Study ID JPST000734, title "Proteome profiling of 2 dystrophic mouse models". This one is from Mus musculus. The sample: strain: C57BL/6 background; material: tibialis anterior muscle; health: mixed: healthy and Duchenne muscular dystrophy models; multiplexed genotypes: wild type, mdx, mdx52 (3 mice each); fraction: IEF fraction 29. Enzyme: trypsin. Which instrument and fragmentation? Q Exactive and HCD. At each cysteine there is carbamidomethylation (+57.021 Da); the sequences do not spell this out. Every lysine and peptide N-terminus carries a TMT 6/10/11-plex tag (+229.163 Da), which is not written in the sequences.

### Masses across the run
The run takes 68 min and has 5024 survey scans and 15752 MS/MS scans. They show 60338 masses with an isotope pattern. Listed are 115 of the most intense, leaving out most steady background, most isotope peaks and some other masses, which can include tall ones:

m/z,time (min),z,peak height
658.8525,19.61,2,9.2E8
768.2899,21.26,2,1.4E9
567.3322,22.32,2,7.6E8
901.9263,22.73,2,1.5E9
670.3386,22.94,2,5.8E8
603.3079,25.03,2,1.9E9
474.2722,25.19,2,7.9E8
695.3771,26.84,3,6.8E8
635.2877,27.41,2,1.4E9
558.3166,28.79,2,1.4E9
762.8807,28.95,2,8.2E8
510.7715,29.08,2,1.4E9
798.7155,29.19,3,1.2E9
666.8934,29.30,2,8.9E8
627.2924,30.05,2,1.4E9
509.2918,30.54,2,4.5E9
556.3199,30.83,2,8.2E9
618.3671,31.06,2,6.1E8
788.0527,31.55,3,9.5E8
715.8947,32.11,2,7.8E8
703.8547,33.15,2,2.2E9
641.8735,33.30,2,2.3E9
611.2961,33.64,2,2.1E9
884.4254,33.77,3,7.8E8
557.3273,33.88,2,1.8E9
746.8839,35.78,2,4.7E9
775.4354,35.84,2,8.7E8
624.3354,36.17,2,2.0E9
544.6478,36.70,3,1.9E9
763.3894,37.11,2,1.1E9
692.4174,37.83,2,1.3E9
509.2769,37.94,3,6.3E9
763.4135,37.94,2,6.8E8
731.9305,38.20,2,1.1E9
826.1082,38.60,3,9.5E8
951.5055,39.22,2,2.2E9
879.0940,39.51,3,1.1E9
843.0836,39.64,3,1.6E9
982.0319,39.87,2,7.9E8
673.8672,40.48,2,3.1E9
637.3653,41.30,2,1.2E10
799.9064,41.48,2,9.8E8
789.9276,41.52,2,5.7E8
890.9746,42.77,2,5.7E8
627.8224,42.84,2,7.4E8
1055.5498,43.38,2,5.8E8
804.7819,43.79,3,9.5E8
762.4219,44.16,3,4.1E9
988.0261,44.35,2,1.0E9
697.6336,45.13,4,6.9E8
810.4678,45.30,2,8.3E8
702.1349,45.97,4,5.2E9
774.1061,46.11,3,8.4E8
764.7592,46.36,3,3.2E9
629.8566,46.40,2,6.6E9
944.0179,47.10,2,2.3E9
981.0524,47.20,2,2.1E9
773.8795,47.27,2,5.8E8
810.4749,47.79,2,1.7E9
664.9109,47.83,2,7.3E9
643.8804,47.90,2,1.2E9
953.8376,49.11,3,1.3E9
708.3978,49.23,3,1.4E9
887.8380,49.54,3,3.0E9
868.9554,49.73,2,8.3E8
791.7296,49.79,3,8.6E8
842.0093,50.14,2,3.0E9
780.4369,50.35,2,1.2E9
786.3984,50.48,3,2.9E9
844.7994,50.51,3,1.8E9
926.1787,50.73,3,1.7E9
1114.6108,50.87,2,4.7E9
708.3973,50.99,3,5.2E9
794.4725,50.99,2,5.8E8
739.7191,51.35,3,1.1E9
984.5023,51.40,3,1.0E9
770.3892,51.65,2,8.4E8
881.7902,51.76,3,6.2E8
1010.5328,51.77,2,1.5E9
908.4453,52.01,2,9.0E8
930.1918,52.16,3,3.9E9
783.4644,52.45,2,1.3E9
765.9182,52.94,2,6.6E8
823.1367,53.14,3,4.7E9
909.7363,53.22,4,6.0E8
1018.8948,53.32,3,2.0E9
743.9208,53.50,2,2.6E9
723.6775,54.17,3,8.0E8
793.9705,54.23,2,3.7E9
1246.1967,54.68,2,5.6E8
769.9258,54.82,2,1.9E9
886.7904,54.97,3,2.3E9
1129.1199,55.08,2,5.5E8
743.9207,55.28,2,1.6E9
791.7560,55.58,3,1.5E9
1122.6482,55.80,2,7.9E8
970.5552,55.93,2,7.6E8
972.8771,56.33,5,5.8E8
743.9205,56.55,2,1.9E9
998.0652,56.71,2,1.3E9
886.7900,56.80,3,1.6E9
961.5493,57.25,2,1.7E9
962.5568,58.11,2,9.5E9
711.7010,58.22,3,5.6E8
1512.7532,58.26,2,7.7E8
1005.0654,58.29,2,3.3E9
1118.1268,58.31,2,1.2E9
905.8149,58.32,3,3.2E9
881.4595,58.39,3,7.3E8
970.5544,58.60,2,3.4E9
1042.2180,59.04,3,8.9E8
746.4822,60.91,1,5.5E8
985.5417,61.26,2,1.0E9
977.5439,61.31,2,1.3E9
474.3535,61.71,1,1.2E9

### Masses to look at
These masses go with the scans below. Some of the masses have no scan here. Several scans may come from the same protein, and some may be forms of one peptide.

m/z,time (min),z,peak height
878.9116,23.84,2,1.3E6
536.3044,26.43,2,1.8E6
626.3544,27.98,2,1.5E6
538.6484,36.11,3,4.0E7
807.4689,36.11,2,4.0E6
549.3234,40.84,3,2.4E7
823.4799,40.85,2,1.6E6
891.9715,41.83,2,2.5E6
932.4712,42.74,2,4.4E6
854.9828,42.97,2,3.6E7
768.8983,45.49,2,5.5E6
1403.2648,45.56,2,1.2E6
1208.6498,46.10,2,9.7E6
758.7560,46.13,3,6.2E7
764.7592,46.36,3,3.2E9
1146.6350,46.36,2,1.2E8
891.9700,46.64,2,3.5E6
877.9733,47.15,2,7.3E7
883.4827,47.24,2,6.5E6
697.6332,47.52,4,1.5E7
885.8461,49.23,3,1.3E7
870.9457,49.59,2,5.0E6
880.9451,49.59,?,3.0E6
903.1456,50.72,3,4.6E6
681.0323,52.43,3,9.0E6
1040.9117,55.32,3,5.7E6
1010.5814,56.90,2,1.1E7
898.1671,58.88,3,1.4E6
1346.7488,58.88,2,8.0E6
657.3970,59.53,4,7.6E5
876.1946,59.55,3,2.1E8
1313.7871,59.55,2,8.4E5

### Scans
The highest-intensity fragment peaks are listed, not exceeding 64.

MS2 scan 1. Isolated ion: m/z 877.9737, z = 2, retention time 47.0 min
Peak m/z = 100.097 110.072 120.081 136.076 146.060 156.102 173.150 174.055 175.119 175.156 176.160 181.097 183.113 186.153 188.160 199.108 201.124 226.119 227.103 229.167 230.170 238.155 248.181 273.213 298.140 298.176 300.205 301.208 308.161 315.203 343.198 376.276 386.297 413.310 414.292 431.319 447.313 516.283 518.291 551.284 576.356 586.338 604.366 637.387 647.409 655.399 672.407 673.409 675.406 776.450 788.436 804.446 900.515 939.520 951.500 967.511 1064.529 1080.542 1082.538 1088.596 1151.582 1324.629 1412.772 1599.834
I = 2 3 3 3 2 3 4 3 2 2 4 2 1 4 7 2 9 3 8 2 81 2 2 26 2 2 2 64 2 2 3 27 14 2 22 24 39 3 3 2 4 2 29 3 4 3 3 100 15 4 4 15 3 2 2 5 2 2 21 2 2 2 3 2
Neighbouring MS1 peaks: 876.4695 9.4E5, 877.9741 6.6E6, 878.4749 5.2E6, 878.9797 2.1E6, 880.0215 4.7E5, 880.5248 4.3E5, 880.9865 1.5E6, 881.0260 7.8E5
Suggested sequence: AIW[Trp->Kynurenin]AEYDPEAK (confidence 0.90)
Protein: Voltage-dependent L-type calcium channel subunit alpha-1S (Cacna1s, Q02789)
Peak labels:
- imm Y, 136.08
- int PE-CO, 199.11
- int PE, 227.10
- cleaved tag, 230.17
- a1, 273.21
- int PEA, 298.14
- b1, 301.21
- y1, 376.28
- a2, 386.30
- b2, 414.29
- y2, 447.31
- y3, 576.36
- b3, 604.37
- a4, 647.41
- y4-H2O, 655.40
- y4, 673.41
- b4, 675.41
- a5, 776.45
- y5, 788.44
- b5, 804.45
- a6, 939.52
- y6, 951.50
- b6, 967.51
- b7-H2O, 1064.53
- y7, 1080.54
- b7, 1082.54
- y8, 1151.58
- y9-NH3, 1324.63

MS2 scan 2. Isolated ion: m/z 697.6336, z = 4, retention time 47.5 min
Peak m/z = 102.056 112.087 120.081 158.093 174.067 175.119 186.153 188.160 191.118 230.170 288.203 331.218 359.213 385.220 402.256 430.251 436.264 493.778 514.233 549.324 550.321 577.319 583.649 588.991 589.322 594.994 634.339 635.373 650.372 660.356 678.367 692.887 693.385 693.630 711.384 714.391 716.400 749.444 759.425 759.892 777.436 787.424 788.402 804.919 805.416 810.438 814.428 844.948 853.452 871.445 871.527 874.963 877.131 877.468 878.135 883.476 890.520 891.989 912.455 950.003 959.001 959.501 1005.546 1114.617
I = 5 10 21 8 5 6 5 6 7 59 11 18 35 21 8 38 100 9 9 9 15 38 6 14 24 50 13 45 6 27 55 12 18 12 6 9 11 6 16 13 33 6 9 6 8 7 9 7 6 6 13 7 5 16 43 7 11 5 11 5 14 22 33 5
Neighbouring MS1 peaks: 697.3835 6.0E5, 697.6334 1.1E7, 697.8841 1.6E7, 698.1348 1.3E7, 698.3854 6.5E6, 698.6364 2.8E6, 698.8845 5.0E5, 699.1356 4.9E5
Suggested sequence: EAFTVIDQNRDGIIDKED[Dehydrated]LR (confidence 0.90)
Protein: Myosin regulatory light chain 11 (Myl11, P97457)
Peak labels:
- imm E, 102.06
- imm R-NH3, 112.09
- imm F, 120.08
- y1-NH3, 158.09
- y1, 175.12
- cleaved tag, 230.17
- y2, 288.20
- a1, 331.22
- b1, 359.21
- y3, 385.22
- a2, 402.26
- b2, 430.25
- y5++, 436.26
- y6++, 493.78
- a3, 549.32
- y7++, 550.32
- b3, 577.32
- y13+++, 594.99
- y9++, 635.37
- a4, 650.37
- b4-H2O, 660.36
- b4, 678.37
- y10++, 692.89
- y10++ isotope, 693.39
- a5, 749.44
- b5-H2O, 759.43
- b11++, 759.89
- b5, 777.44
- b12++, 788.40
- y19+++, 810.44
- b13++, 844.95
- y5, 871.53
- y13-NH3++, 883.48
- b6, 890.52
- y13++, 891.99
- b15-H2O++, 950.00
- b15++, 959.00
- b15++ isotope, 959.50
- b7, 1005.55

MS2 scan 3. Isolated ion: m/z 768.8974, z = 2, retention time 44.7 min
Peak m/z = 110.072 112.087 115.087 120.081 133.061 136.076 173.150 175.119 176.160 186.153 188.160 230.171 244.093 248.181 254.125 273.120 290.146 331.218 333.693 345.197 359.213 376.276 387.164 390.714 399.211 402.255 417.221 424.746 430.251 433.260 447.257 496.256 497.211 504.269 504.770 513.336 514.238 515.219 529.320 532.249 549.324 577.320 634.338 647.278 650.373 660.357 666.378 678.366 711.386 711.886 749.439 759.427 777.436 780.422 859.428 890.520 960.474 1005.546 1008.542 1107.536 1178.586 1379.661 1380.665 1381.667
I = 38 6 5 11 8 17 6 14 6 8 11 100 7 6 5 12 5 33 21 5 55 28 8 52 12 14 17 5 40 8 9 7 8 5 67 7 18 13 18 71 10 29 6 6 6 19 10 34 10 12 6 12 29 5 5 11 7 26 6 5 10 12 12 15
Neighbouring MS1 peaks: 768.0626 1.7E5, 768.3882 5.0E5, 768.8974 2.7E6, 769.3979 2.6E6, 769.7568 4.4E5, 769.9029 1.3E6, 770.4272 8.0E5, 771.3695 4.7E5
Relative to scan 2, the neutral mass is about 1250.73 Da lighter. The peaks in common include that scan's b1, b2, b3, b4, b5, b6 and b7.
Suggested sequence: EAFTVIDQNRD (confidence 0.99)
Protein: Myosin regulatory light chain 11 (Myl11, P97457)
Peak labels:
- imm R-NH3, 112.09
- imm F, 120.08
- cleaved tag, 230.17
- int DQ, 244.09
- y2-NH3, 273.12
- y2, 290.15
- a1, 331.22
- b1, 359.21
- y3-NH3, 387.16
- int QNR, 399.21
- a2, 402.26
- b2, 430.25
- y4-H2O, 514.24
- y4-NH3, 515.22
- y4, 532.25
- a3, 549.32
- b3, 577.32
- y5, 647.28
- a4, 650.37
- b4-H2O, 660.36
- b4, 678.37
- a5, 749.44
- b5-H2O, 759.43
- b5, 777.44
- y7, 859.43
- b6, 890.52
- y8, 960.47
- b7, 1005.55
- y9, 1107.54
- y10, 1178.59

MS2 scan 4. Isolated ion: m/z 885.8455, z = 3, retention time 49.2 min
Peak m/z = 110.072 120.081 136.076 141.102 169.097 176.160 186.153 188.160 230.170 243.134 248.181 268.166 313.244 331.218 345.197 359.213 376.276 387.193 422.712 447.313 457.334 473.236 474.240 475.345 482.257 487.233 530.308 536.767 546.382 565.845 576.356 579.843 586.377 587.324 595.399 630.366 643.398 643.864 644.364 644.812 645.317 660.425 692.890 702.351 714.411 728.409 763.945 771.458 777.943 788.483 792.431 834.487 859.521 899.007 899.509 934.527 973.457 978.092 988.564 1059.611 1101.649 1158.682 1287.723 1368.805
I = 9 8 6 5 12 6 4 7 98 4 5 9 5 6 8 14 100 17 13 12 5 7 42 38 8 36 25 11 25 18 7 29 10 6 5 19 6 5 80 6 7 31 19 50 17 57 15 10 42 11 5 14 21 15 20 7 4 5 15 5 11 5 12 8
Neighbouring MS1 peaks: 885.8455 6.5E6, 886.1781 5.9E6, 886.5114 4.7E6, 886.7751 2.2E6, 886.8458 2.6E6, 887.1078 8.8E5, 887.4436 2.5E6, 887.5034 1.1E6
Suggested sequence: EDLDKVEPAVIEAQNAVK (confidence 0.99)
Protein: Cytoplasmic dynein 1 heavy chain 1 (Dync1h1, Q9JHU4)
Peak labels:
- int PA-CO, 141.10
- int PA, 169.10
- cleaved tag, 230.17
- int IE, 243.13
- int PAV, 268.17
- a1, 331.22
- b1, 359.21
- y1, 376.28
- y2-H2O, 457.33
- b2, 474.24
- y2, 475.35
- b5++, 530.31
- y3, 546.38
- b6++, 579.84
- int LDK, 586.38
- b3, 587.32
- y4-NH3, 643.40
- b7++, 644.36
- y4, 660.43
- b8++, 692.89
- b4, 702.35
- b9++, 728.41
- y5-NH3, 771.46
- b10++, 777.94
- y5, 788.48
- b11++, 834.49
- y6, 859.52
- b12++, 899.01
- b12++ isotope, 899.51
- b13++, 934.53
- y7, 988.56
- b5, 1059.61
- y8, 1101.65
- b6, 1158.68
- b7, 1287.72
- y11, 1368.81

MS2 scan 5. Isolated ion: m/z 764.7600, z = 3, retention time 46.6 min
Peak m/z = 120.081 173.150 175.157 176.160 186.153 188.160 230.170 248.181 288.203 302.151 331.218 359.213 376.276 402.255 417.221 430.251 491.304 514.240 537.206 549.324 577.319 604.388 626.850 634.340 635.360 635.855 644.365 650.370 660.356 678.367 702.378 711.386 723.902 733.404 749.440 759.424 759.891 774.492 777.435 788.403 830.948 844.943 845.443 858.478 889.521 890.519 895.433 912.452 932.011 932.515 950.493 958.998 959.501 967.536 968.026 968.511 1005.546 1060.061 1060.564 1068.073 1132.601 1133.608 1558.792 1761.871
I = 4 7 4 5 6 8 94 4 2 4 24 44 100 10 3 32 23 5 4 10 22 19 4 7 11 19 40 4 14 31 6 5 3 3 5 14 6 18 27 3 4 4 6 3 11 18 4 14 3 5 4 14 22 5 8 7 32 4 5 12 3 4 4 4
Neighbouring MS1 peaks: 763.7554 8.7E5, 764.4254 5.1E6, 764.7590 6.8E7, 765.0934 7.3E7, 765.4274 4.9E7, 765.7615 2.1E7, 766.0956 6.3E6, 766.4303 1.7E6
Compared with scan 3, this peptide measures about 755.48 Da heavier. The peaks in common include that scan's b1, b2, b3, b4, b5, b6 and b7.
Suggested sequence: EAFTVIDQNRDGIIDK (confidence 0.99)
Protein: Myosin regulatory light chain 11 (Myl11, P97457)
Peak labels:
- imm F, 120.08
- cleaved tag, 230.17
- a1, 331.22
- b1, 359.21
- y1, 376.28
- a2, 402.26
- b2, 430.25
- y2, 491.30
- int DQNR, 514.24
- a3, 549.32
- b3, 577.32
- y3, 604.39
- y9-H2O++, 635.36
- y9-NH3++, 635.86
- y9++, 644.37
- a4, 650.37
- b4-H2O, 660.36
- b4, 678.37
- b10++, 702.38
- a5, 749.44
- b5-H2O, 759.42
- b11++, 759.89
- y5, 774.49
- b5, 777.44
- b12++, 788.40
- b13++, 844.94
- b13++ isotope, 845.44
- y13++, 858.48
- y6, 889.52
- b6, 890.52
- y14++, 932.01
- y14++ isotope, 932.52
- b15-NH3++, 950.49
- b15++, 959.00
- b15++ isotope, 959.50
- y15++, 967.54
- b7, 1005.55
- b8, 1133.61

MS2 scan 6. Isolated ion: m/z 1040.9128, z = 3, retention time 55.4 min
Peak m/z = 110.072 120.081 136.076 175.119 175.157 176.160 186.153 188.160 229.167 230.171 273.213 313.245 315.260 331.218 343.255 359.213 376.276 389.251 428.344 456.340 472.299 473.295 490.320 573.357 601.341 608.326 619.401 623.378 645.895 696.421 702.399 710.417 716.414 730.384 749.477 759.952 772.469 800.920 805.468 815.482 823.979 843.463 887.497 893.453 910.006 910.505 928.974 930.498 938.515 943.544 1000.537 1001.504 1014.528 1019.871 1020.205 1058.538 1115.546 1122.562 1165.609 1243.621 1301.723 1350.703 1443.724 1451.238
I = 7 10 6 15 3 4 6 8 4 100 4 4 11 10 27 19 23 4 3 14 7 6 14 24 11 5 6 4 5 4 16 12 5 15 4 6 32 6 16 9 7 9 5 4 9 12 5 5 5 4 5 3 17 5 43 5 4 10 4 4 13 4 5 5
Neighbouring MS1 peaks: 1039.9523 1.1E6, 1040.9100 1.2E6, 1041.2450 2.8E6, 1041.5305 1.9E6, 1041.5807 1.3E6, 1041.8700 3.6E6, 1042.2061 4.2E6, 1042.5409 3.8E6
Suggested sequence: LIYADKQEVQGDGPFLDGINVTIR with an M+1 precursor (confidence 0.99)
Protein: Ubiquitin-protein ligase E3C (Ube3c, Q80U95)
Peak labels:
- imm F, 120.08
- imm Y, 136.08
- y1, 175.12
- cleaved tag, 230.17
- a1, 315.26
- b1, 343.26
- y3, 389.25
- a2, 428.34
- b2, 456.34
- b6-NH3++, 573.36
- b3, 619.40
- b7++, 645.90
- b8++, 710.42
- b9++, 759.95
- y7, 772.47
- b5, 805.47
- b10++, 823.98
- y8, 887.50
- b12++, 910.01
- b12++ isotope, 910.51
- b13++, 938.52
- y12, 1301.72

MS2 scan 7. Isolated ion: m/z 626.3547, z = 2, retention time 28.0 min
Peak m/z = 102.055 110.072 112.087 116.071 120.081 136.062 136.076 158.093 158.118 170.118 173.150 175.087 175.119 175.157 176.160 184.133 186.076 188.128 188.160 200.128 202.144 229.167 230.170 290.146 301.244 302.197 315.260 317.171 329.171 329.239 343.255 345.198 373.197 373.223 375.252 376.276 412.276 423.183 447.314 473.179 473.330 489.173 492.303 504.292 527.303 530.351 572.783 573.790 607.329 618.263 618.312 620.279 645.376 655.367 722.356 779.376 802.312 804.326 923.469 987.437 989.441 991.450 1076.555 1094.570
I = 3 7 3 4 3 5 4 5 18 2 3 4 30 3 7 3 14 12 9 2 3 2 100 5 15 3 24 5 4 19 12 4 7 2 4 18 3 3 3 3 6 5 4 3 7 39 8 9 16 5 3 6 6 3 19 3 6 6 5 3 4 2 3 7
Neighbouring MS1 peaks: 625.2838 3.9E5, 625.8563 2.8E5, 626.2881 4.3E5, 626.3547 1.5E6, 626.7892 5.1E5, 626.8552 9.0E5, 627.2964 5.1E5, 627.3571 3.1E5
Suggested sequence: VYDDGPK (confidence 0.99)
Protein: NADPH oxidase 2 (Cybb, Q61093)
Peak labels:
- imm Y, 136.08
- cleaved tag, 230.17
- a1, 301.24
- b1, 329.24
- y1, 376.28
- y2, 473.33
- b2, 492.30
- y3, 530.35
- b3, 607.33
- y4, 645.38
- b4, 722.36
- b5, 779.38
- y6, 923.47

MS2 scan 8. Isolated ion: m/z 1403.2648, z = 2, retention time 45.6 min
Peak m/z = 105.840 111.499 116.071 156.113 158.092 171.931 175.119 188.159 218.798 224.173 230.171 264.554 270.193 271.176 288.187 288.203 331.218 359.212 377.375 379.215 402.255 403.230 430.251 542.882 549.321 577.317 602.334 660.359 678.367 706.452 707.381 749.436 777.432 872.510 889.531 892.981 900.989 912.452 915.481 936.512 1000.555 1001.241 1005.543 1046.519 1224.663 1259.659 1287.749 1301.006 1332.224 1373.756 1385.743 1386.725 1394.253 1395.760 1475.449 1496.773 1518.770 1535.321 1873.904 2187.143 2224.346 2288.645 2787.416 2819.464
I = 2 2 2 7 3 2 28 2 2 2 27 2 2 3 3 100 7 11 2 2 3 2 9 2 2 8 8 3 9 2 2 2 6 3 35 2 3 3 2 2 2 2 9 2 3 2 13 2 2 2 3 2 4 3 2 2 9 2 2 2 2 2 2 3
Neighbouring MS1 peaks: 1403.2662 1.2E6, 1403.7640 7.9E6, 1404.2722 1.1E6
Compared with scan 2, the neutral mass is about 18.01 Da heavier. The peaks in common include that scan's b1, b2, b3, b4, b5, b7, y1 and y2. Shifted by that mass, divided by the ion's charge: that scan's y3 to 403.23, y5 to 889.53, y13++ to 900.99.
Suggested sequence: EAFTVIDQNRDGIIDKEDLR (confidence 0.99)
Protein: Myosin regulatory light chain 11 (Myl11, P97457)
Peak labels:
- y1-NH3, 158.09
- y1, 175.12
- cleaved tag, 230.17
- y2-H2O, 270.19
- y2-NH3, 271.18
- y2, 288.20
- a1, 331.22
- b1, 359.21
- a2, 402.26
- y3, 403.23
- b2, 430.25
- a3, 549.32
- b3, 577.32
- int DKE, 602.33
- b4-H2O, 660.36
- b4, 678.37
- a5, 749.44
- b5, 777.43
- b6-H2O, 872.51
- y5, 889.53
- b14-NH3++, 892.98
- y13++, 900.99
- b7, 1005.54
- b18++, 1259.66
- y9, 1287.75
- b10-H2O, 1385.74
- b10-NH3, 1386.73
- prec-H2O++, 1394.25
- b11, 1518.77

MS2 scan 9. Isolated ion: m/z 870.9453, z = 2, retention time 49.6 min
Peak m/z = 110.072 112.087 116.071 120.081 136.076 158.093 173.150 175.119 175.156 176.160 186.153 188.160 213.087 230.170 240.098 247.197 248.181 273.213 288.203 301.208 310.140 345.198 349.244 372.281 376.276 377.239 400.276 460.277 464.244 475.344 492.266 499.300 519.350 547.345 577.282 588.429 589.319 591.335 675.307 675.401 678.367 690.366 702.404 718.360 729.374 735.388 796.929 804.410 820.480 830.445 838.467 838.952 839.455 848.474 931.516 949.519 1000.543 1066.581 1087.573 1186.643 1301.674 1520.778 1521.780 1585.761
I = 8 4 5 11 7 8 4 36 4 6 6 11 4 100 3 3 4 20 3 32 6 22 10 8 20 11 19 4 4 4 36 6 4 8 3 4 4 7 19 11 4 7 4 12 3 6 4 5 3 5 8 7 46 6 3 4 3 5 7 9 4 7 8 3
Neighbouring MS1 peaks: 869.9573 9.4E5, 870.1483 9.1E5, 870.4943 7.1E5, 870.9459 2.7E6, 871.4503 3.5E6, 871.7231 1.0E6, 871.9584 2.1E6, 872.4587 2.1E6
Suggested sequence: AVFQYIDE[Methyl]NQDR (confidence 0.70); else AVFQYIDENQD[Methyl]R (confidence 0.15)
The doubt is over which residue is modified.
Protein: Cytosolic non-specific dipeptidase (Cndp2, Q9D1A2)
Peak labels (first sequence):
- imm R-NH3, 112.09
- imm F, 120.08
- imm Y, 136.08
- y1-NH3, 158.09
- y1, 175.12
- cleaved tag, 230.17
- a1, 273.21
- b1, 301.21
- a2, 372.28
- b2, 400.28
- a3, 519.35
- b3, 547.35
- y5, 675.31
- b4, 675.40
- b5, 838.47
- b7, 1066.58

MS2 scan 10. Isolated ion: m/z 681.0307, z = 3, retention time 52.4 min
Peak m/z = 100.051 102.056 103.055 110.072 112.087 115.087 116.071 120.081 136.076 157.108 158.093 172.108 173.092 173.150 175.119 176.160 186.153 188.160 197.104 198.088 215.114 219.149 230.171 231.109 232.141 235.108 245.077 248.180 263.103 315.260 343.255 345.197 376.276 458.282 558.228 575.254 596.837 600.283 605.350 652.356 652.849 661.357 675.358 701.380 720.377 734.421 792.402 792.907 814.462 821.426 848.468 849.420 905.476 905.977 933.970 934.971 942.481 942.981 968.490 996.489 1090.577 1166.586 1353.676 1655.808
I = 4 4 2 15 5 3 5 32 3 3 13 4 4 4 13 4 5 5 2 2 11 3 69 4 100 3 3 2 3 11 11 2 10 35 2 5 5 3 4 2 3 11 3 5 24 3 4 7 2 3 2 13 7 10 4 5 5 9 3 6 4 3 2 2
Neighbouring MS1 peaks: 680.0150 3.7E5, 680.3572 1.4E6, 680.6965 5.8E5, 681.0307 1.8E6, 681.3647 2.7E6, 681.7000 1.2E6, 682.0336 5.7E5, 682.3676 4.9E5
Suggested sequence: none found

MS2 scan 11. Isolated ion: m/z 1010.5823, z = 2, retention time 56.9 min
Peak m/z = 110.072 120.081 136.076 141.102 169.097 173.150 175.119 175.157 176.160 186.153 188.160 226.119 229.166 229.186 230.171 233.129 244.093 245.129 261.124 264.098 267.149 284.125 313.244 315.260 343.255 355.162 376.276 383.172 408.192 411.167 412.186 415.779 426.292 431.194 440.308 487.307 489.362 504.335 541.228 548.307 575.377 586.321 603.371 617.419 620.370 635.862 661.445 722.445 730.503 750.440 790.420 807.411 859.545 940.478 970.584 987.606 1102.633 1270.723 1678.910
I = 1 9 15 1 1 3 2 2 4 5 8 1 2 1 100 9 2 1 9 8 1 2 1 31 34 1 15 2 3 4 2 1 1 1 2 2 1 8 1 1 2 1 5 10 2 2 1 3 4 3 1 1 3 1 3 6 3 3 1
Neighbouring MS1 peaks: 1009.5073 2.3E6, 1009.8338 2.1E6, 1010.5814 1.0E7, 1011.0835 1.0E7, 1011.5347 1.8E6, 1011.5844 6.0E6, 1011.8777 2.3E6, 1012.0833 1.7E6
Suggested sequence: IPYFPAN[Deamidated]QEILQK (confidence 0.98)
Protein: Adenylosuccinate synthetase isozyme 1 (Adss1, P28650)
Peak labels:
- imm F, 120.08
- imm Y, 136.08
- int PA-CO, 141.10
- int PA, 169.10
- cleaved tag, 230.17
- int PY-CO, 233.13
- int N[Deamidated]Q, 244.09
- int FP, 245.13
- int PY, 261.12
- int PAN[Deamidated], 284.13
- a1, 315.26
- b1, 343.26
- y1, 376.28
- int PYF, 408.19
- int PAN[Deamidated]Q, 412.19
- int FPAN[Deamidated], 431.19
- b2, 440.31
- y2-NH3, 487.31
- y2, 504.34
- int PAN[Deamidated]QE, 541.23
- a3, 575.38
- b3, 603.37
- y3, 617.42
- y9++, 635.86
- a4, 722.45
- y4, 730.50
- b4, 750.44
- y5, 859.55
- y6-NH3, 970.58
- y6, 987.61
- y7, 1102.63
- y9, 1270.72

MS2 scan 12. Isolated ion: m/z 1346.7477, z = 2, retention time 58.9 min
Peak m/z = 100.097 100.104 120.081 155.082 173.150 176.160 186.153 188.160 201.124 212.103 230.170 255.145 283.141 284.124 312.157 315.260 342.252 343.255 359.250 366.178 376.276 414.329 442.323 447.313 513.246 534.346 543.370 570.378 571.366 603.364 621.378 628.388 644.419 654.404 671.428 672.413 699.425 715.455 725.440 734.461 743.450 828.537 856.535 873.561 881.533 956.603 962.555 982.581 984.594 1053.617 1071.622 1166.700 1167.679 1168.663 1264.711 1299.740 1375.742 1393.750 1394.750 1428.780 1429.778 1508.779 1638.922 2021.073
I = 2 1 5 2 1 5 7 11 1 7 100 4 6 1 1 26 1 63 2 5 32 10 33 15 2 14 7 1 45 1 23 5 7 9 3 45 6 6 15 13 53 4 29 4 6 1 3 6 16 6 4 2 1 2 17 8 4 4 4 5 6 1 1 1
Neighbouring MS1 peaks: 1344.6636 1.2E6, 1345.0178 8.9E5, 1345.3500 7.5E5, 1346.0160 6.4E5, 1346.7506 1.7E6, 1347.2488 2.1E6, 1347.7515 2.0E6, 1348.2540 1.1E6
Suggested sequence: LVETAIQSLDEPGGATFLSSAK (confidence 0.99)
Protein: RING-type E3 ubiquitin transferase (Trim63, F8VPZ1)
Peak labels:
- imm F, 120.08
- int PG, 155.08
- int SL, 201.12
- int PGG, 212.10
- cleaved tag, 230.17
- int PGGA, 283.14
- int EPG, 284.12
- a1, 315.26
- b1, 343.26
- y1-NH3, 359.25
- y1, 376.28
- a2, 414.33
- b2, 442.32
- y2, 447.31
- y3, 534.35
- a3, 543.37
- b3, 571.37
- y4-H2O, 603.36
- y4, 621.38
- a4, 644.42
- b4-H2O, 654.40
- b4, 672.41
- a5, 715.46
- b5-H2O, 725.44
- y5, 734.46
- b5, 743.45
- a6, 828.54
- b6, 856.54
- y6, 881.53
- a7, 956.60
- y7, 982.58
- b7, 984.59
- y8, 1053.62
- b8, 1071.62
- b9-H2O, 1166.70
- y11, 1264.71
- b10, 1299.74
- y12-H2O, 1375.74
- y12, 1393.75
- y12 isotope, 1394.75
- b11, 1428.78
- b11 isotope, 1429.78
- y13, 1508.78
- y18, 2021.07

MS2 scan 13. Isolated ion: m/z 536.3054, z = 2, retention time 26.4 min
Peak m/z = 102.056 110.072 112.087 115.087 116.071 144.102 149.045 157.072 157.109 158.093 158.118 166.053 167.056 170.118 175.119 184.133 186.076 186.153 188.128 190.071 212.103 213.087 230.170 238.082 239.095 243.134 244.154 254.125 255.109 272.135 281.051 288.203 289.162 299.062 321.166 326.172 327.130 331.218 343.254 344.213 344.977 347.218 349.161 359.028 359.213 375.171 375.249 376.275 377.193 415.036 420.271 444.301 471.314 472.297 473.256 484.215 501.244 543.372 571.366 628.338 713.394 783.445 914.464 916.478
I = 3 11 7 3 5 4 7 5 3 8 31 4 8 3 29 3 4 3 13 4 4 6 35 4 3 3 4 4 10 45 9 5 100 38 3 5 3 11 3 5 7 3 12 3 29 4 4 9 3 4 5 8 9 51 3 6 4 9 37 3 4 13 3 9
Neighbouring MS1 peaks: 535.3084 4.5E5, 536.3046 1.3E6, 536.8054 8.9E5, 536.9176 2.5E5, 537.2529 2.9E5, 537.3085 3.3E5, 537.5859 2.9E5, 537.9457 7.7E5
Suggested sequence: ELVPDNR (confidence 0.60)
Protein: Myosin-binding protein C, cardiac-type (Mybpc3, O70468), if the peptide is right
Peak labels:
- imm E, 102.06
- imm R-NH3, 112.09
- y1-H2O, 157.11
- y1-NH3, 158.09
- y1, 175.12
- int PD, 213.09
- cleaved tag, 230.17
- y2-NH3, 272.14
- y2, 289.16
- int PDN, 327.13
- a1, 331.22
- b1, 359.21
- a2, 444.30
- b2, 472.30
- y4-NH3, 484.22
- y4, 501.24
- a3, 543.37
- b3, 571.37
- y6, 713.39
- b5, 783.45

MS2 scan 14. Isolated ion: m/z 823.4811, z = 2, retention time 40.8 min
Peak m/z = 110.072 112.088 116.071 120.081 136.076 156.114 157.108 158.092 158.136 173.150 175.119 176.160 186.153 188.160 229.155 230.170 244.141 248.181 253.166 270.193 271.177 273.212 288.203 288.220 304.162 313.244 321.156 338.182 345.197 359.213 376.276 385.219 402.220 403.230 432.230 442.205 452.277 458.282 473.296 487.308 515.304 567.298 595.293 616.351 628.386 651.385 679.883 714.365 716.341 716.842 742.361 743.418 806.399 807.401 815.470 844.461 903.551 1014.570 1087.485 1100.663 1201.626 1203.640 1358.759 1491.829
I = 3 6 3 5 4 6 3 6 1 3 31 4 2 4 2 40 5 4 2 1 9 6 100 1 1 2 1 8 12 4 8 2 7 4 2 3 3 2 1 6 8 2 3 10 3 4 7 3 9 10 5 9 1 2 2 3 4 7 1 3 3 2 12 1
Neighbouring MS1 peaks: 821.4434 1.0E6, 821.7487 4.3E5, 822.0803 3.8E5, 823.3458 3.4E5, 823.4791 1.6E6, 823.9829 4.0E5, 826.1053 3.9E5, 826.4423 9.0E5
Compared with scan 8, this peptide measures about 1159.57 Da lighter. Shared peaks include scan 8's y1, y2 and y3. Shifted by that mass, divided by the ion's charge: scan 8's b18++ to 679.88 (b8++ here).
Suggested sequence: DGIIDKE[Methyl]DLR (confidence 0.90)
Protein: Myosin regulatory light chain 11 (Myl11, P97457)
Peak labels:
- imm R-NH3, 112.09
- y1-H2O, 157.11
- y1-NH3, 158.09
- y1, 175.12
- cleaved tag, 230.17
- y2-H2O, 270.19
- y2-NH3, 271.18
- y2, 288.20
- b1, 345.20
- y3-H2O, 385.22
- b2, 402.22
- y3, 403.23
- y5++, 452.28
- int DK, 473.30
- a3, 487.31
- b3, 515.30
- int DKE[Methyl], 616.35
- b4, 628.39
- y9++, 651.39
- b8++, 679.88
- b5, 743.42
- y5, 903.55
- b8, 1358.76

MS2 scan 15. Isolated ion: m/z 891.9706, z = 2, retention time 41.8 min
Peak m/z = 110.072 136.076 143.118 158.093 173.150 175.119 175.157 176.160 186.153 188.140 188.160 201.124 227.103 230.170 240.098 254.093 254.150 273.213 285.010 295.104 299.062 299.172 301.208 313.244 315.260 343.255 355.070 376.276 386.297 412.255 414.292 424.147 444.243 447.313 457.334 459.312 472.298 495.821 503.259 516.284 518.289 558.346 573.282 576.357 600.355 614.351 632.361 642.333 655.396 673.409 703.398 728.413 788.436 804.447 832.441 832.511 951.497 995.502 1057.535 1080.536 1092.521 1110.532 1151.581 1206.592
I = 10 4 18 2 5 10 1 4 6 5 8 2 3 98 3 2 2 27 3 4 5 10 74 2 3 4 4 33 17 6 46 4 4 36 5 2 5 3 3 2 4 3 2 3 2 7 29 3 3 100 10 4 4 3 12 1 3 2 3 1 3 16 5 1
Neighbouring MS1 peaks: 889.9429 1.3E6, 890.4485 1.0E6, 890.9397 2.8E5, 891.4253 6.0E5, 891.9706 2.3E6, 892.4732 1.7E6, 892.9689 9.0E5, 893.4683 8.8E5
Compared with scan 1, the neutral mass is about 27.99 Da heavier. The peaks in common include that scan's y1, y2, y3, y4, y5, y6, y7 and y8. Shifted by that mass: that scan's b3 to 632.36, b4 to 703.40, b5 to 832.44, b6 to 995.50, b7 to 1110.53.
Suggested sequence: AIW[Dioxidation]AEYDPEAK (confidence 0.90)
Protein: Voltage-dependent L-type calcium channel subunit alpha-1S (Cacna1s, Q02789)
Peak labels:
- imm Y, 136.08
- int PE, 227.10
- cleaved tag, 230.17
- a1, 273.21
- b1, 301.21
- y1, 376.28
- a2, 386.30
- b2, 414.29
- y2, 447.31
- y3-H2O, 558.35
- y3, 576.36
- b3-H2O, 614.35
- b3, 632.36
- y4-H2O, 655.40
- y4, 673.41
- b4, 703.40
- y5, 788.44
- a5, 804.45
- b5, 832.44
- y6, 951.50
- b6, 995.50
- y7, 1080.54
- b7-H2O, 1092.52
- b7, 1110.53
- y8, 1151.58

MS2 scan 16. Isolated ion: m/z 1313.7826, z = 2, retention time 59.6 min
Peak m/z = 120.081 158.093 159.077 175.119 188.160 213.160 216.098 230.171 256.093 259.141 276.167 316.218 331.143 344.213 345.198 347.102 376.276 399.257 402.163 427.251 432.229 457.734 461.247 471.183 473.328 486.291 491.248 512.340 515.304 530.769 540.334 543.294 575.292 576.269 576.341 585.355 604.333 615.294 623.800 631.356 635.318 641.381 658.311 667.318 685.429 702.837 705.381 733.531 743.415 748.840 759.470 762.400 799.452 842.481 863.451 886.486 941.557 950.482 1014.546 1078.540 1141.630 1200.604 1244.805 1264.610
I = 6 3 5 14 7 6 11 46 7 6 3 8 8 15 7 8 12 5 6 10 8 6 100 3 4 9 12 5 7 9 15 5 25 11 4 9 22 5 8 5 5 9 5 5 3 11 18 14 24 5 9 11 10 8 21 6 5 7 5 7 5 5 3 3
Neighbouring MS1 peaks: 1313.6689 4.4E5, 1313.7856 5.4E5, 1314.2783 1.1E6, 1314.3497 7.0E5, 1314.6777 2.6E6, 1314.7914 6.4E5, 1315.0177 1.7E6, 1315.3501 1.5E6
Suggested sequence: DGLLDVVEALQSPLVDKK (confidence 0.90)
Protein: Acyl-coenzyme A thioesterase 2, mitochondrial (Acot2, Q9QYR9)
Peak labels:
- cleaved tag, 230.17
- b1, 345.20
- y1, 376.28
- b3, 515.30
- y2, 733.53
- b5, 743.42
- b6, 842.48
- b7, 941.56
- b9, 1141.63
- y7, 1244.81

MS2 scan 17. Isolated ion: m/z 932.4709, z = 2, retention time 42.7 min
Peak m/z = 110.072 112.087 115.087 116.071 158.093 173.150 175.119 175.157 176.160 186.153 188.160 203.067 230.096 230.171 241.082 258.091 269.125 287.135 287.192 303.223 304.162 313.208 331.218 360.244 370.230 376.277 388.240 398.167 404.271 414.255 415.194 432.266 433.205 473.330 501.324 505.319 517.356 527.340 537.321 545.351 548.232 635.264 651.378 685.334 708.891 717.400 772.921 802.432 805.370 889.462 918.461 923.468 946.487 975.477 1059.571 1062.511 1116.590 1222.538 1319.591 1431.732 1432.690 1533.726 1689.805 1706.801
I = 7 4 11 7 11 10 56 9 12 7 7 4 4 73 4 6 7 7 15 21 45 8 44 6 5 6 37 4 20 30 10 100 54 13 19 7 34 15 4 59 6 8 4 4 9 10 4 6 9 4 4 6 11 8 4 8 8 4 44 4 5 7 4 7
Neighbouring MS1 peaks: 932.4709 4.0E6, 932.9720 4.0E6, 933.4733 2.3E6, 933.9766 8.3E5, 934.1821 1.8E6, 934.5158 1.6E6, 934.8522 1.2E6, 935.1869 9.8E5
Suggested sequence: TTLPCSGLGISDEER (confidence 0.99)
Protein: NFX1-type zinc finger-containing protein 1 (Znfx1, Q8R151)
Peak labels:
- imm R-NH3, 112.09
- y1-NH3, 158.09
- y1, 175.12
- int SD, 203.07
- int PC-CO, 230.10
- cleaved tag, 230.17
- int PC, 258.09
- y2-NH3, 287.14
- a1, 303.22
- y2, 304.16
- b1, 331.22
- a2, 404.27
- b2-H2O, 414.26
- y3-H2O, 415.19
- b2, 432.27
- y3, 433.21
- a3, 517.36
- b3-H2O, 527.34
- b3, 545.35
- y4, 548.23
- y5, 635.26
- b5, 802.43
- y7, 805.37
- b6, 889.46
- y8, 918.46
- prec-H2O++, 923.47
- b7, 946.49
- y9, 975.48
- b8, 1059.57
- y10, 1062.51
- b9, 1116.59
- y11, 1222.54
- y12, 1319.59
- b12, 1431.73
- y14, 1533.73

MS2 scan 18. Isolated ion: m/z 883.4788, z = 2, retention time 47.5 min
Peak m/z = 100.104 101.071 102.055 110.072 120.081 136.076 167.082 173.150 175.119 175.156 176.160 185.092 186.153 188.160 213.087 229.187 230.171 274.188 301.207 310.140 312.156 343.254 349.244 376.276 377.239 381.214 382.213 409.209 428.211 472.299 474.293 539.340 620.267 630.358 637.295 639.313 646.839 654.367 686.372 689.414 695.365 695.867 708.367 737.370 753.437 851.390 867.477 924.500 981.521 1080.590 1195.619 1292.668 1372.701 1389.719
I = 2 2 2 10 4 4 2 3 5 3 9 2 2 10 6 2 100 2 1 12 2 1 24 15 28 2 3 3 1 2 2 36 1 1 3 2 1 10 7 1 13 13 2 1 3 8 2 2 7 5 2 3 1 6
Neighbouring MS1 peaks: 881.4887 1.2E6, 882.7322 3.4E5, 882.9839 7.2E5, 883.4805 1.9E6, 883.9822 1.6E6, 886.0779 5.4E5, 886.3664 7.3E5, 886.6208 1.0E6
Suggested sequence: FPPDVGGNVDYK (confidence 0.99)
Protein: Myosin regulatory light chain 11 (Myl11, P97457)
Peak labels:
- imm F, 120.08
- imm Y, 136.08
- int PD-CO, 185.09
- int PD, 213.09
- cleaved tag, 230.17
- int PPD, 310.14
- int PDV, 312.16
- a1, 349.24
- y1, 376.28
- b1, 377.24
- int PPDV, 409.21
- b2, 474.29
- y2, 539.34
- y10++, 646.84
- y3, 654.37
- b4, 686.37
- y11++, 695.37
- y11++ isotope, 695.87
- y4, 753.44
- y5, 867.48
- y6, 924.50
- y7, 981.52
- y8, 1080.59
- y9, 1195.62
- y10, 1292.67
- y11-NH3, 1372.70
- y11, 1389.72

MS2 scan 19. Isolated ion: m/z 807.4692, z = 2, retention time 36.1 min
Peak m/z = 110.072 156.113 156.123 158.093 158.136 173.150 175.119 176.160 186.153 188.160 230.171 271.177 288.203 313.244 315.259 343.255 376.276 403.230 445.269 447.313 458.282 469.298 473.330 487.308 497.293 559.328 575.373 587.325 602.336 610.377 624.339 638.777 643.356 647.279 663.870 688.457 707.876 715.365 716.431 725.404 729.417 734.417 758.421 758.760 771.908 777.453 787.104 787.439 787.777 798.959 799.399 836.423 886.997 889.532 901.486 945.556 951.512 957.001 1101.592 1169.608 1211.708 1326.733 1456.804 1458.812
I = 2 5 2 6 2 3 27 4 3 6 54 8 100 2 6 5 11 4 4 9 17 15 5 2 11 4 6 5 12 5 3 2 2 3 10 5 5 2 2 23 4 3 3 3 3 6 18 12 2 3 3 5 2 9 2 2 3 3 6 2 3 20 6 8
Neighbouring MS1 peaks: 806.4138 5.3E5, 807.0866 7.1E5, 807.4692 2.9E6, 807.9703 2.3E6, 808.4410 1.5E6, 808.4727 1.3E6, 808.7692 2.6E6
Relative to scan 14, this peptide measures about 32.02 Da lighter. The peaks in common include scan 14's y1, y2 and y3. Shifted by that mass, divided by the ion's charge: that scan's b8 to 1326.73, b8++ to 663.87.
Suggested sequence: D[Dehydrated]GIIDKEDLR (confidence 0.85)
Protein: Myosin regulatory light chain 11 (Myl11, P97457)
Peak labels:
- y1-NH3, 158.09
- y1, 175.12
- cleaved tag, 230.17
- y2-NH3, 271.18
- y2, 288.20
- y3, 403.23
- y5++, 445.27
- a3, 469.30
- int KE, 487.31
- b3, 497.29
- y7++, 559.33
- int DKE, 602.34
- b4, 610.38
- b8++, 663.87
- b5, 725.40
- prec-NH3++, 798.96
- y5, 889.53
- b7, 1211.71
- b8, 1326.73

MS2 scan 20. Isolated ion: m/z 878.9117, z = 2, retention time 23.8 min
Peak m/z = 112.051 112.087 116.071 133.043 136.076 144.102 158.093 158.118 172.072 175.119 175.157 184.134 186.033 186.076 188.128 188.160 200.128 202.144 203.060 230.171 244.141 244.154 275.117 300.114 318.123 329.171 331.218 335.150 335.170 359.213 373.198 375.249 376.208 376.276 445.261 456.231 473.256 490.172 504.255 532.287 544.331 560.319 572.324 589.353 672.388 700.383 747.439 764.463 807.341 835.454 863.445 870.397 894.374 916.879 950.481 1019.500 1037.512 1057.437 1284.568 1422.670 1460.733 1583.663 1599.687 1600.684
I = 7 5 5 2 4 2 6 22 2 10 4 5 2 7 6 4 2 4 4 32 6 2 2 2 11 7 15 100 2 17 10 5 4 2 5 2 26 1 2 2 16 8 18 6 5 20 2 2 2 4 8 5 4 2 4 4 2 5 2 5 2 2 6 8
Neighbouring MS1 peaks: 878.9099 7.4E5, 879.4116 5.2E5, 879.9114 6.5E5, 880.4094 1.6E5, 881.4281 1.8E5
Suggested sequence: ENVQYSSVNGDCR (confidence 0.99)
Protein: Tumor-associated glycoprotein E4 (Pvr, Q60977)
Peak labels:
- imm R-NH3, 112.09
- imm C(cam), 133.04
- imm Y, 136.08
- y1-NH3, 158.09
- int NG, 172.07
- y1, 175.12
- cleaved tag, 230.17
- y2-NH3, 318.12
- a1, 331.22
- y2, 335.15
- b1, 359.21
- a2, 445.26
- b2-NH3, 456.23
- b2, 473.26
- y4-NH3, 490.17
- a3, 544.33
- b3, 572.32
- a4, 672.39
- b4, 700.38
- y7, 807.34
- a5, 835.45
- b5, 863.45
- prec-NH3++, 870.40
- y8, 894.37
- b6, 950.48
- b7-H2O, 1019.50
- b7, 1037.51
- y9, 1057.44
- y11, 1284.57
- b11, 1422.67

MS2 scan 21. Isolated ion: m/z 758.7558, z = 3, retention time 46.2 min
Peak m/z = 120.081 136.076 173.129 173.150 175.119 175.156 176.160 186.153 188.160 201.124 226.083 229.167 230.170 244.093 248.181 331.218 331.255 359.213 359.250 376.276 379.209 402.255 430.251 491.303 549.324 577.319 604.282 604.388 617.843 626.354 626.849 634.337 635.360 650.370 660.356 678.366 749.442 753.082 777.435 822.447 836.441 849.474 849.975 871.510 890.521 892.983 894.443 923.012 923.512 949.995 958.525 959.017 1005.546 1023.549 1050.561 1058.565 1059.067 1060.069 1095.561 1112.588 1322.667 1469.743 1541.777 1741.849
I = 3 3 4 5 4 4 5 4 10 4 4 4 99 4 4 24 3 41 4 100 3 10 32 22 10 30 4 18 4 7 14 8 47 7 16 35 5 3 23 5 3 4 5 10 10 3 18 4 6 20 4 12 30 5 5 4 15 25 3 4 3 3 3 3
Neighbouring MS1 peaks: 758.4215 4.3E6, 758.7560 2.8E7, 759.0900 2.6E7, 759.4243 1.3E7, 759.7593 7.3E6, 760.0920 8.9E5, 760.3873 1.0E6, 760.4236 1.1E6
Against scan 5, this peptide measures about 18.01 Da lighter. Recurring here: that scan's b3, b4, b5, b6, b7, y1, y2 and y3. Shifted by that mass, divided by the ion's charge: scan 5's b15++ to 950.00, y6 to 871.51, y9++ to 635.36, y13++ to 849.47, y14++ to 923.01.
Suggested sequence: EAFTVIDQNRD[Dehydrated]GIIDK (confidence 0.85)
Protein: Myosin regulatory light chain 11 (Myl11, P97457)
Peak labels:
- imm F, 120.08
- int TV-CO, 173.13
- int TV, 201.12
- cleaved tag, 230.17
- int DQ, 244.09
- a1, 331.22
- b1, 359.21
- y1-NH3, 359.25
- y1, 376.28
- a2, 402.26
- b2, 430.25
- y2, 491.30
- a3, 549.32
- b3, 577.32
- y3, 604.39
- y9-H2O++, 626.35
- y9-NH3++, 626.85
- y9++, 635.36
- a4, 650.37
- b4-H2O, 660.36
- b4, 678.37
- a5, 749.44
- prec-NH3+++, 753.08
- b5, 777.44
- y13++, 849.47
- y13++ isotope, 849.98
- y6, 871.51
- b6, 890.52
- y14++, 923.01
- y14++ isotope, 923.51
- b15++, 950.00
- y15++, 958.53
- b7, 1005.55

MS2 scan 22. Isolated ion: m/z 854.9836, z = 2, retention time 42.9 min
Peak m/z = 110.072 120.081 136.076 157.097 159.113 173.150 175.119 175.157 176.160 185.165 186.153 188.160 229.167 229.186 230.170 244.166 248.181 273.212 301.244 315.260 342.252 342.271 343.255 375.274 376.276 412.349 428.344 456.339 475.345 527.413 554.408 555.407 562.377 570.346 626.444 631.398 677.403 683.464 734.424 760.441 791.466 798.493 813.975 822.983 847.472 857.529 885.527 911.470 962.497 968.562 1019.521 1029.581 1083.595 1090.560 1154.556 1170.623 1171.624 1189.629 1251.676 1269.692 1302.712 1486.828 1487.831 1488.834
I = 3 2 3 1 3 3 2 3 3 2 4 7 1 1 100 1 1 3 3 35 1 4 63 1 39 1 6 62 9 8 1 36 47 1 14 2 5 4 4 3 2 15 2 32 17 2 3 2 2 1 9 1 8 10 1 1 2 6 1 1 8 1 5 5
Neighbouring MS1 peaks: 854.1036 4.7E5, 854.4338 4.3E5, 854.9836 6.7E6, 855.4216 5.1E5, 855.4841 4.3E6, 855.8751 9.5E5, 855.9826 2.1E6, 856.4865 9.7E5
Suggested sequence: ILVAGDSM[Oxidation]DSVK (confidence 0.99)
Protein: AP-2 complex subunit alpha-1 (Ap2a1, P17426)
Peak labels:
- cleaved tag, 230.17
- a1, 315.26
- b1, 343.26
- y1, 376.28
- a2, 428.34
- b2, 456.34
- y2, 475.35
- a3, 527.41
- b3, 555.41
- y3, 562.38
- b4, 626.44
- y4, 677.40
- b5, 683.46
- y5-CH4SO, 760.44
- b6, 798.49
- prec-CH4SO++, 822.98
- y6-CH4SO, 847.47
- a7, 857.53
- b7, 885.53
- y6, 911.47
- y7-CH4SO, 962.50
- b8-CH4SO, 968.56
- y8-CH4SO, 1019.52
- b9-CH4SO, 1083.60
- y9-CH4SO, 1090.56
- y9, 1154.56
- b10-CH4SO, 1170.62
- b10-CH4SO isotope, 1171.62
- y10-CH4SO, 1189.63
- b11-CH4SO, 1269.69
- y11-CH4SO, 1302.71

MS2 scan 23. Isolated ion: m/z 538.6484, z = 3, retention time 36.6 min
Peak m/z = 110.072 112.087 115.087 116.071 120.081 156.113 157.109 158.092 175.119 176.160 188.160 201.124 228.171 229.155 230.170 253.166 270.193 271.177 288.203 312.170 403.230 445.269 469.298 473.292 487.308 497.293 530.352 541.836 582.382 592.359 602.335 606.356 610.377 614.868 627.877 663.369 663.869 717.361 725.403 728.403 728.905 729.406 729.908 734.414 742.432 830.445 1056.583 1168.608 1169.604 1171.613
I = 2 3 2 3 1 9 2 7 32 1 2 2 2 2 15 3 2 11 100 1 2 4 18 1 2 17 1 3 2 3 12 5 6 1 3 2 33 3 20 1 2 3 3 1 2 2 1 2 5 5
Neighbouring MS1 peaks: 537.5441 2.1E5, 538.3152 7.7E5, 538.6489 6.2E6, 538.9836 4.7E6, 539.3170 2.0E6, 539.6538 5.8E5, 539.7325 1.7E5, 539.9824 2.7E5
The same neutral mass as scan 19, in a different charge state and at about the same time. The peaks in common include scan 19's b3, b4, b5, b8++, y1, y2, y3 and y5++.
Suggested sequence: D[Dehydrated]GIIDKEDLR (confidence 0.85)
Protein: Myosin regulatory light chain 11 (Myl11, P97457)
Peak labels:
- imm R-NH3, 112.09
- y1-H2O, 157.11
- y1-NH3, 158.09
- y1, 175.12
- cleaved tag, 230.17
- y2-H2O, 270.19
- y2-NH3, 271.18
- y2, 288.20
- y3, 403.23
- y5++, 445.27
- a3, 469.30
- int DK, 473.29
- int KE, 487.31
- b3, 497.29
- b6++, 541.84
- a4, 582.38
- int DKE, 602.34
- b7++, 606.36
- b4, 610.38
- b8++, 663.87
- int DKED, 717.36
- b5, 725.40

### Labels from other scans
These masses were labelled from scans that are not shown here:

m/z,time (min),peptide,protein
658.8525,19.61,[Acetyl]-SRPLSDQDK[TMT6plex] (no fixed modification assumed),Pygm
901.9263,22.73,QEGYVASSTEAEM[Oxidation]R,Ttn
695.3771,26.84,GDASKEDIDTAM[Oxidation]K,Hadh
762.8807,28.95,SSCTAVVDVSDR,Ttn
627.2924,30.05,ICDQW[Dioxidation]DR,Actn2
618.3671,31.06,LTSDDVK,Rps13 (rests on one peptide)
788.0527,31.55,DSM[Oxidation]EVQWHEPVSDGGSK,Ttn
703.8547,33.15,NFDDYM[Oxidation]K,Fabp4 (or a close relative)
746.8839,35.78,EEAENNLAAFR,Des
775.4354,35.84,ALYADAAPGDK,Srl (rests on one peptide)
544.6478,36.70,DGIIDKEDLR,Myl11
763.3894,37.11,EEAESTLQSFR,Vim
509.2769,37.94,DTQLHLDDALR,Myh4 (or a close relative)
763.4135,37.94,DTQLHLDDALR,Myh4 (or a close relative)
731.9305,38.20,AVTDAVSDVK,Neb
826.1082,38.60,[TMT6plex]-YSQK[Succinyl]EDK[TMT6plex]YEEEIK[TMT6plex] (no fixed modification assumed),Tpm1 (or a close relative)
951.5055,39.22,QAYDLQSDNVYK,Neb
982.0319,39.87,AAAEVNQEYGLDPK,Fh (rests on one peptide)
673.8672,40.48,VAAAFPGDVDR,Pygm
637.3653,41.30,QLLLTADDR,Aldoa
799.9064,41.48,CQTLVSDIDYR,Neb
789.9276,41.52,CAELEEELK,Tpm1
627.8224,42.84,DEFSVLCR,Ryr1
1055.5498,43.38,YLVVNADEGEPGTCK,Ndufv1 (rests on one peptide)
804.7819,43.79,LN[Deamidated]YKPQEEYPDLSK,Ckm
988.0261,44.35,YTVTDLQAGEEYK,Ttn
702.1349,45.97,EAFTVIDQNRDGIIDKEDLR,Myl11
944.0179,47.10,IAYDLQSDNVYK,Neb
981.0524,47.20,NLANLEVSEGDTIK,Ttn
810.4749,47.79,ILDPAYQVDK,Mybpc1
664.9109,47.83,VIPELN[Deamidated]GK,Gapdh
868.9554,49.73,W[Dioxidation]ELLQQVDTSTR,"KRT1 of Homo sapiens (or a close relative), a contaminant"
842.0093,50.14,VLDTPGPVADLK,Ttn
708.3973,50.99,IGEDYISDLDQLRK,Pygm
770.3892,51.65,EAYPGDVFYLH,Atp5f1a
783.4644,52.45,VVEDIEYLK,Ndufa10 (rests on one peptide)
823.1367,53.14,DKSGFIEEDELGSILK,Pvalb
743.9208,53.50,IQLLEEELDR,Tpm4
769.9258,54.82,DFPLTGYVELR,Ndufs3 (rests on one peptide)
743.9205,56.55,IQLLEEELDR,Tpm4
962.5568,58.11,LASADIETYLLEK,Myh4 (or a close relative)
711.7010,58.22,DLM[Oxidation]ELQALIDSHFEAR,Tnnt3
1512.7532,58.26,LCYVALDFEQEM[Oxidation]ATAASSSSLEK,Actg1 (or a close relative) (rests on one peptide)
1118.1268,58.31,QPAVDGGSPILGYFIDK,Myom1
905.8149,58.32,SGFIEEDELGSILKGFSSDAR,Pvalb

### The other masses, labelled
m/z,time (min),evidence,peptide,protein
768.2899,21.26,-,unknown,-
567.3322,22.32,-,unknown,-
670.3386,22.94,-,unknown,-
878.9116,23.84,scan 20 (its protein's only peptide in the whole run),ENVQYSSVNGDCR,Pvr (rests on one peptide)
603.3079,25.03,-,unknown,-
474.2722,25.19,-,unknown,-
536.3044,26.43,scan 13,ELVPDNR (uncertain),"Mybpc3, if the peptide is right"
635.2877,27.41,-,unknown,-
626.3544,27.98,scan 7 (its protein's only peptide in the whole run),VYDDGPK,Cybb (rests on one peptide)
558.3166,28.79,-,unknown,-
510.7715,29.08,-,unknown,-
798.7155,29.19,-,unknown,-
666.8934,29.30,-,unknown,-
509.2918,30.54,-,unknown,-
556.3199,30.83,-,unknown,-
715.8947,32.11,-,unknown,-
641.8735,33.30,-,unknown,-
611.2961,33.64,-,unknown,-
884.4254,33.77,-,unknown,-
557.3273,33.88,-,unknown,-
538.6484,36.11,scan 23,D[Dehydrated]GIIDKEDLR,Myl11
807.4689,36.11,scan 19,D[Dehydrated]GIIDKEDLR,Myl11
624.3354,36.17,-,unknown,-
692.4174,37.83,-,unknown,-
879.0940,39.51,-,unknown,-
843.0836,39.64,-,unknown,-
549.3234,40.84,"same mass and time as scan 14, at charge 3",DGIIDKE[Methyl]DLR,Myl11
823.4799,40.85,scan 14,DGIIDKE[Methyl]DLR,Myl11
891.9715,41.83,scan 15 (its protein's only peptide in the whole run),AIW[Dioxidation]AEYDPEAK,Cacna1s (rests on one peptide)
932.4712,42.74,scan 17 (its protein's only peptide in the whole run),TTLPCSGLGISDEER,Znfx1 (rests on one peptide)
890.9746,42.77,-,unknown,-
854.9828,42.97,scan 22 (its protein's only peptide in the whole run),ILVAGDSM[Oxidation]DSVK,Ap2a1 (rests on one peptide)
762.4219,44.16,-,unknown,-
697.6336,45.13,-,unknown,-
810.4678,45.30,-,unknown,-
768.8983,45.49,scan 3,EAFTVIDQNRD,Myl11
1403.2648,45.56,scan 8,EAFTVIDQNRDGIIDKEDLR,Myl11
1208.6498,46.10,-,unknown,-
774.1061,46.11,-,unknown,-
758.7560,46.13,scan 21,EAFTVIDQNRD[Dehydrated]GIIDK,Myl11
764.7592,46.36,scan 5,EAFTVIDQNRDGIIDK,Myl11
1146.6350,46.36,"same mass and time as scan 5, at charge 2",EAFTVIDQNRDGIIDK,Myl11
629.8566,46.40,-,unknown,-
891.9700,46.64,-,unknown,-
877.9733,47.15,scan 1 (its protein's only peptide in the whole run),AIW[Trp->Kynurenin]AEYDPEAK,Cacna1s (rests on one peptide)
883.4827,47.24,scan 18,FPPDVGGNVDYK,Myl11
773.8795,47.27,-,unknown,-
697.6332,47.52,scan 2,EAFTVIDQNRDGIIDKED[Dehydrated]LR,Myl11
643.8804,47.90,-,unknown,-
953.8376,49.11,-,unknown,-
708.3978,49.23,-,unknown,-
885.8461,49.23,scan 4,EDLDKVEPAVIEAQNAVK,Dync1h1
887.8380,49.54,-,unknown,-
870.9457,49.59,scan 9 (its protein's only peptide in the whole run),AVFQYIDE[Methyl]NQDR (site uncertain),Cndp2 (rests on one peptide)
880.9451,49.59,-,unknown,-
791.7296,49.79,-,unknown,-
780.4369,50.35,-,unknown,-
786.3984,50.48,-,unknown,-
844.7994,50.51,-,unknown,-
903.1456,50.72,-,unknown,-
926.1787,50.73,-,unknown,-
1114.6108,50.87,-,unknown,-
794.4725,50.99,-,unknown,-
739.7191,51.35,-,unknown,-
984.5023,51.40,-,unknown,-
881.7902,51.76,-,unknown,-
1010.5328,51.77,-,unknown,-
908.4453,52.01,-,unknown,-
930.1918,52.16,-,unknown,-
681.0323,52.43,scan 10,unknown,-
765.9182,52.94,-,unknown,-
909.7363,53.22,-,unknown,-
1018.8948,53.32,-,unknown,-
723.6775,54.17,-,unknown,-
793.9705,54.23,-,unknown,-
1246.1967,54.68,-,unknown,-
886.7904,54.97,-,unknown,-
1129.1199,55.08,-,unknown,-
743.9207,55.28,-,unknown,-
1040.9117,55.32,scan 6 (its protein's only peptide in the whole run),LIYADKQEVQGDGPFLDGINVTIR with an M+1 precursor,Ube3c (rests on one peptide)
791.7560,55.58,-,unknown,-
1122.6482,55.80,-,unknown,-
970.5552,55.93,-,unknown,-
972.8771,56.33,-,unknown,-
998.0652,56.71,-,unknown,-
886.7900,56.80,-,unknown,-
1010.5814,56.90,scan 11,IPYFPAN[Deamidated]QEILQK,Adss1
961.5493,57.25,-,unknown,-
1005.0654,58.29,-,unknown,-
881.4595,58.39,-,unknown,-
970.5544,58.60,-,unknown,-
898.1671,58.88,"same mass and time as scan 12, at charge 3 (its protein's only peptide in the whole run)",LVETAIQSLDEPGGATFLSSAK,Trim63 (rests on one peptide)
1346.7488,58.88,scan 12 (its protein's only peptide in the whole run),LVETAIQSLDEPGGATFLSSAK,Trim63 (rests on one peptide)
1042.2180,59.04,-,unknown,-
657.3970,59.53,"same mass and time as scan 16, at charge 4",DGLLDVVEALQSPLVDKK,Acot2
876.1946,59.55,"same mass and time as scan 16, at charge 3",DGLLDVVEALQSPLVDKK,Acot2
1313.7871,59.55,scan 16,DGLLDVVEALQSPLVDKK,Acot2
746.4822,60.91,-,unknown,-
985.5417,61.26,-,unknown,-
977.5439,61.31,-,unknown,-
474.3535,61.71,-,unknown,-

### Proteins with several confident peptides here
- Scans 2, 3, 5, 8, 14, 18, 19, 21 and 23: 5 peptides of Myosin regulatory light chain 11 (Myl11, P97457). These scans cover residues 32-51 and 143-154 of its 169 residues.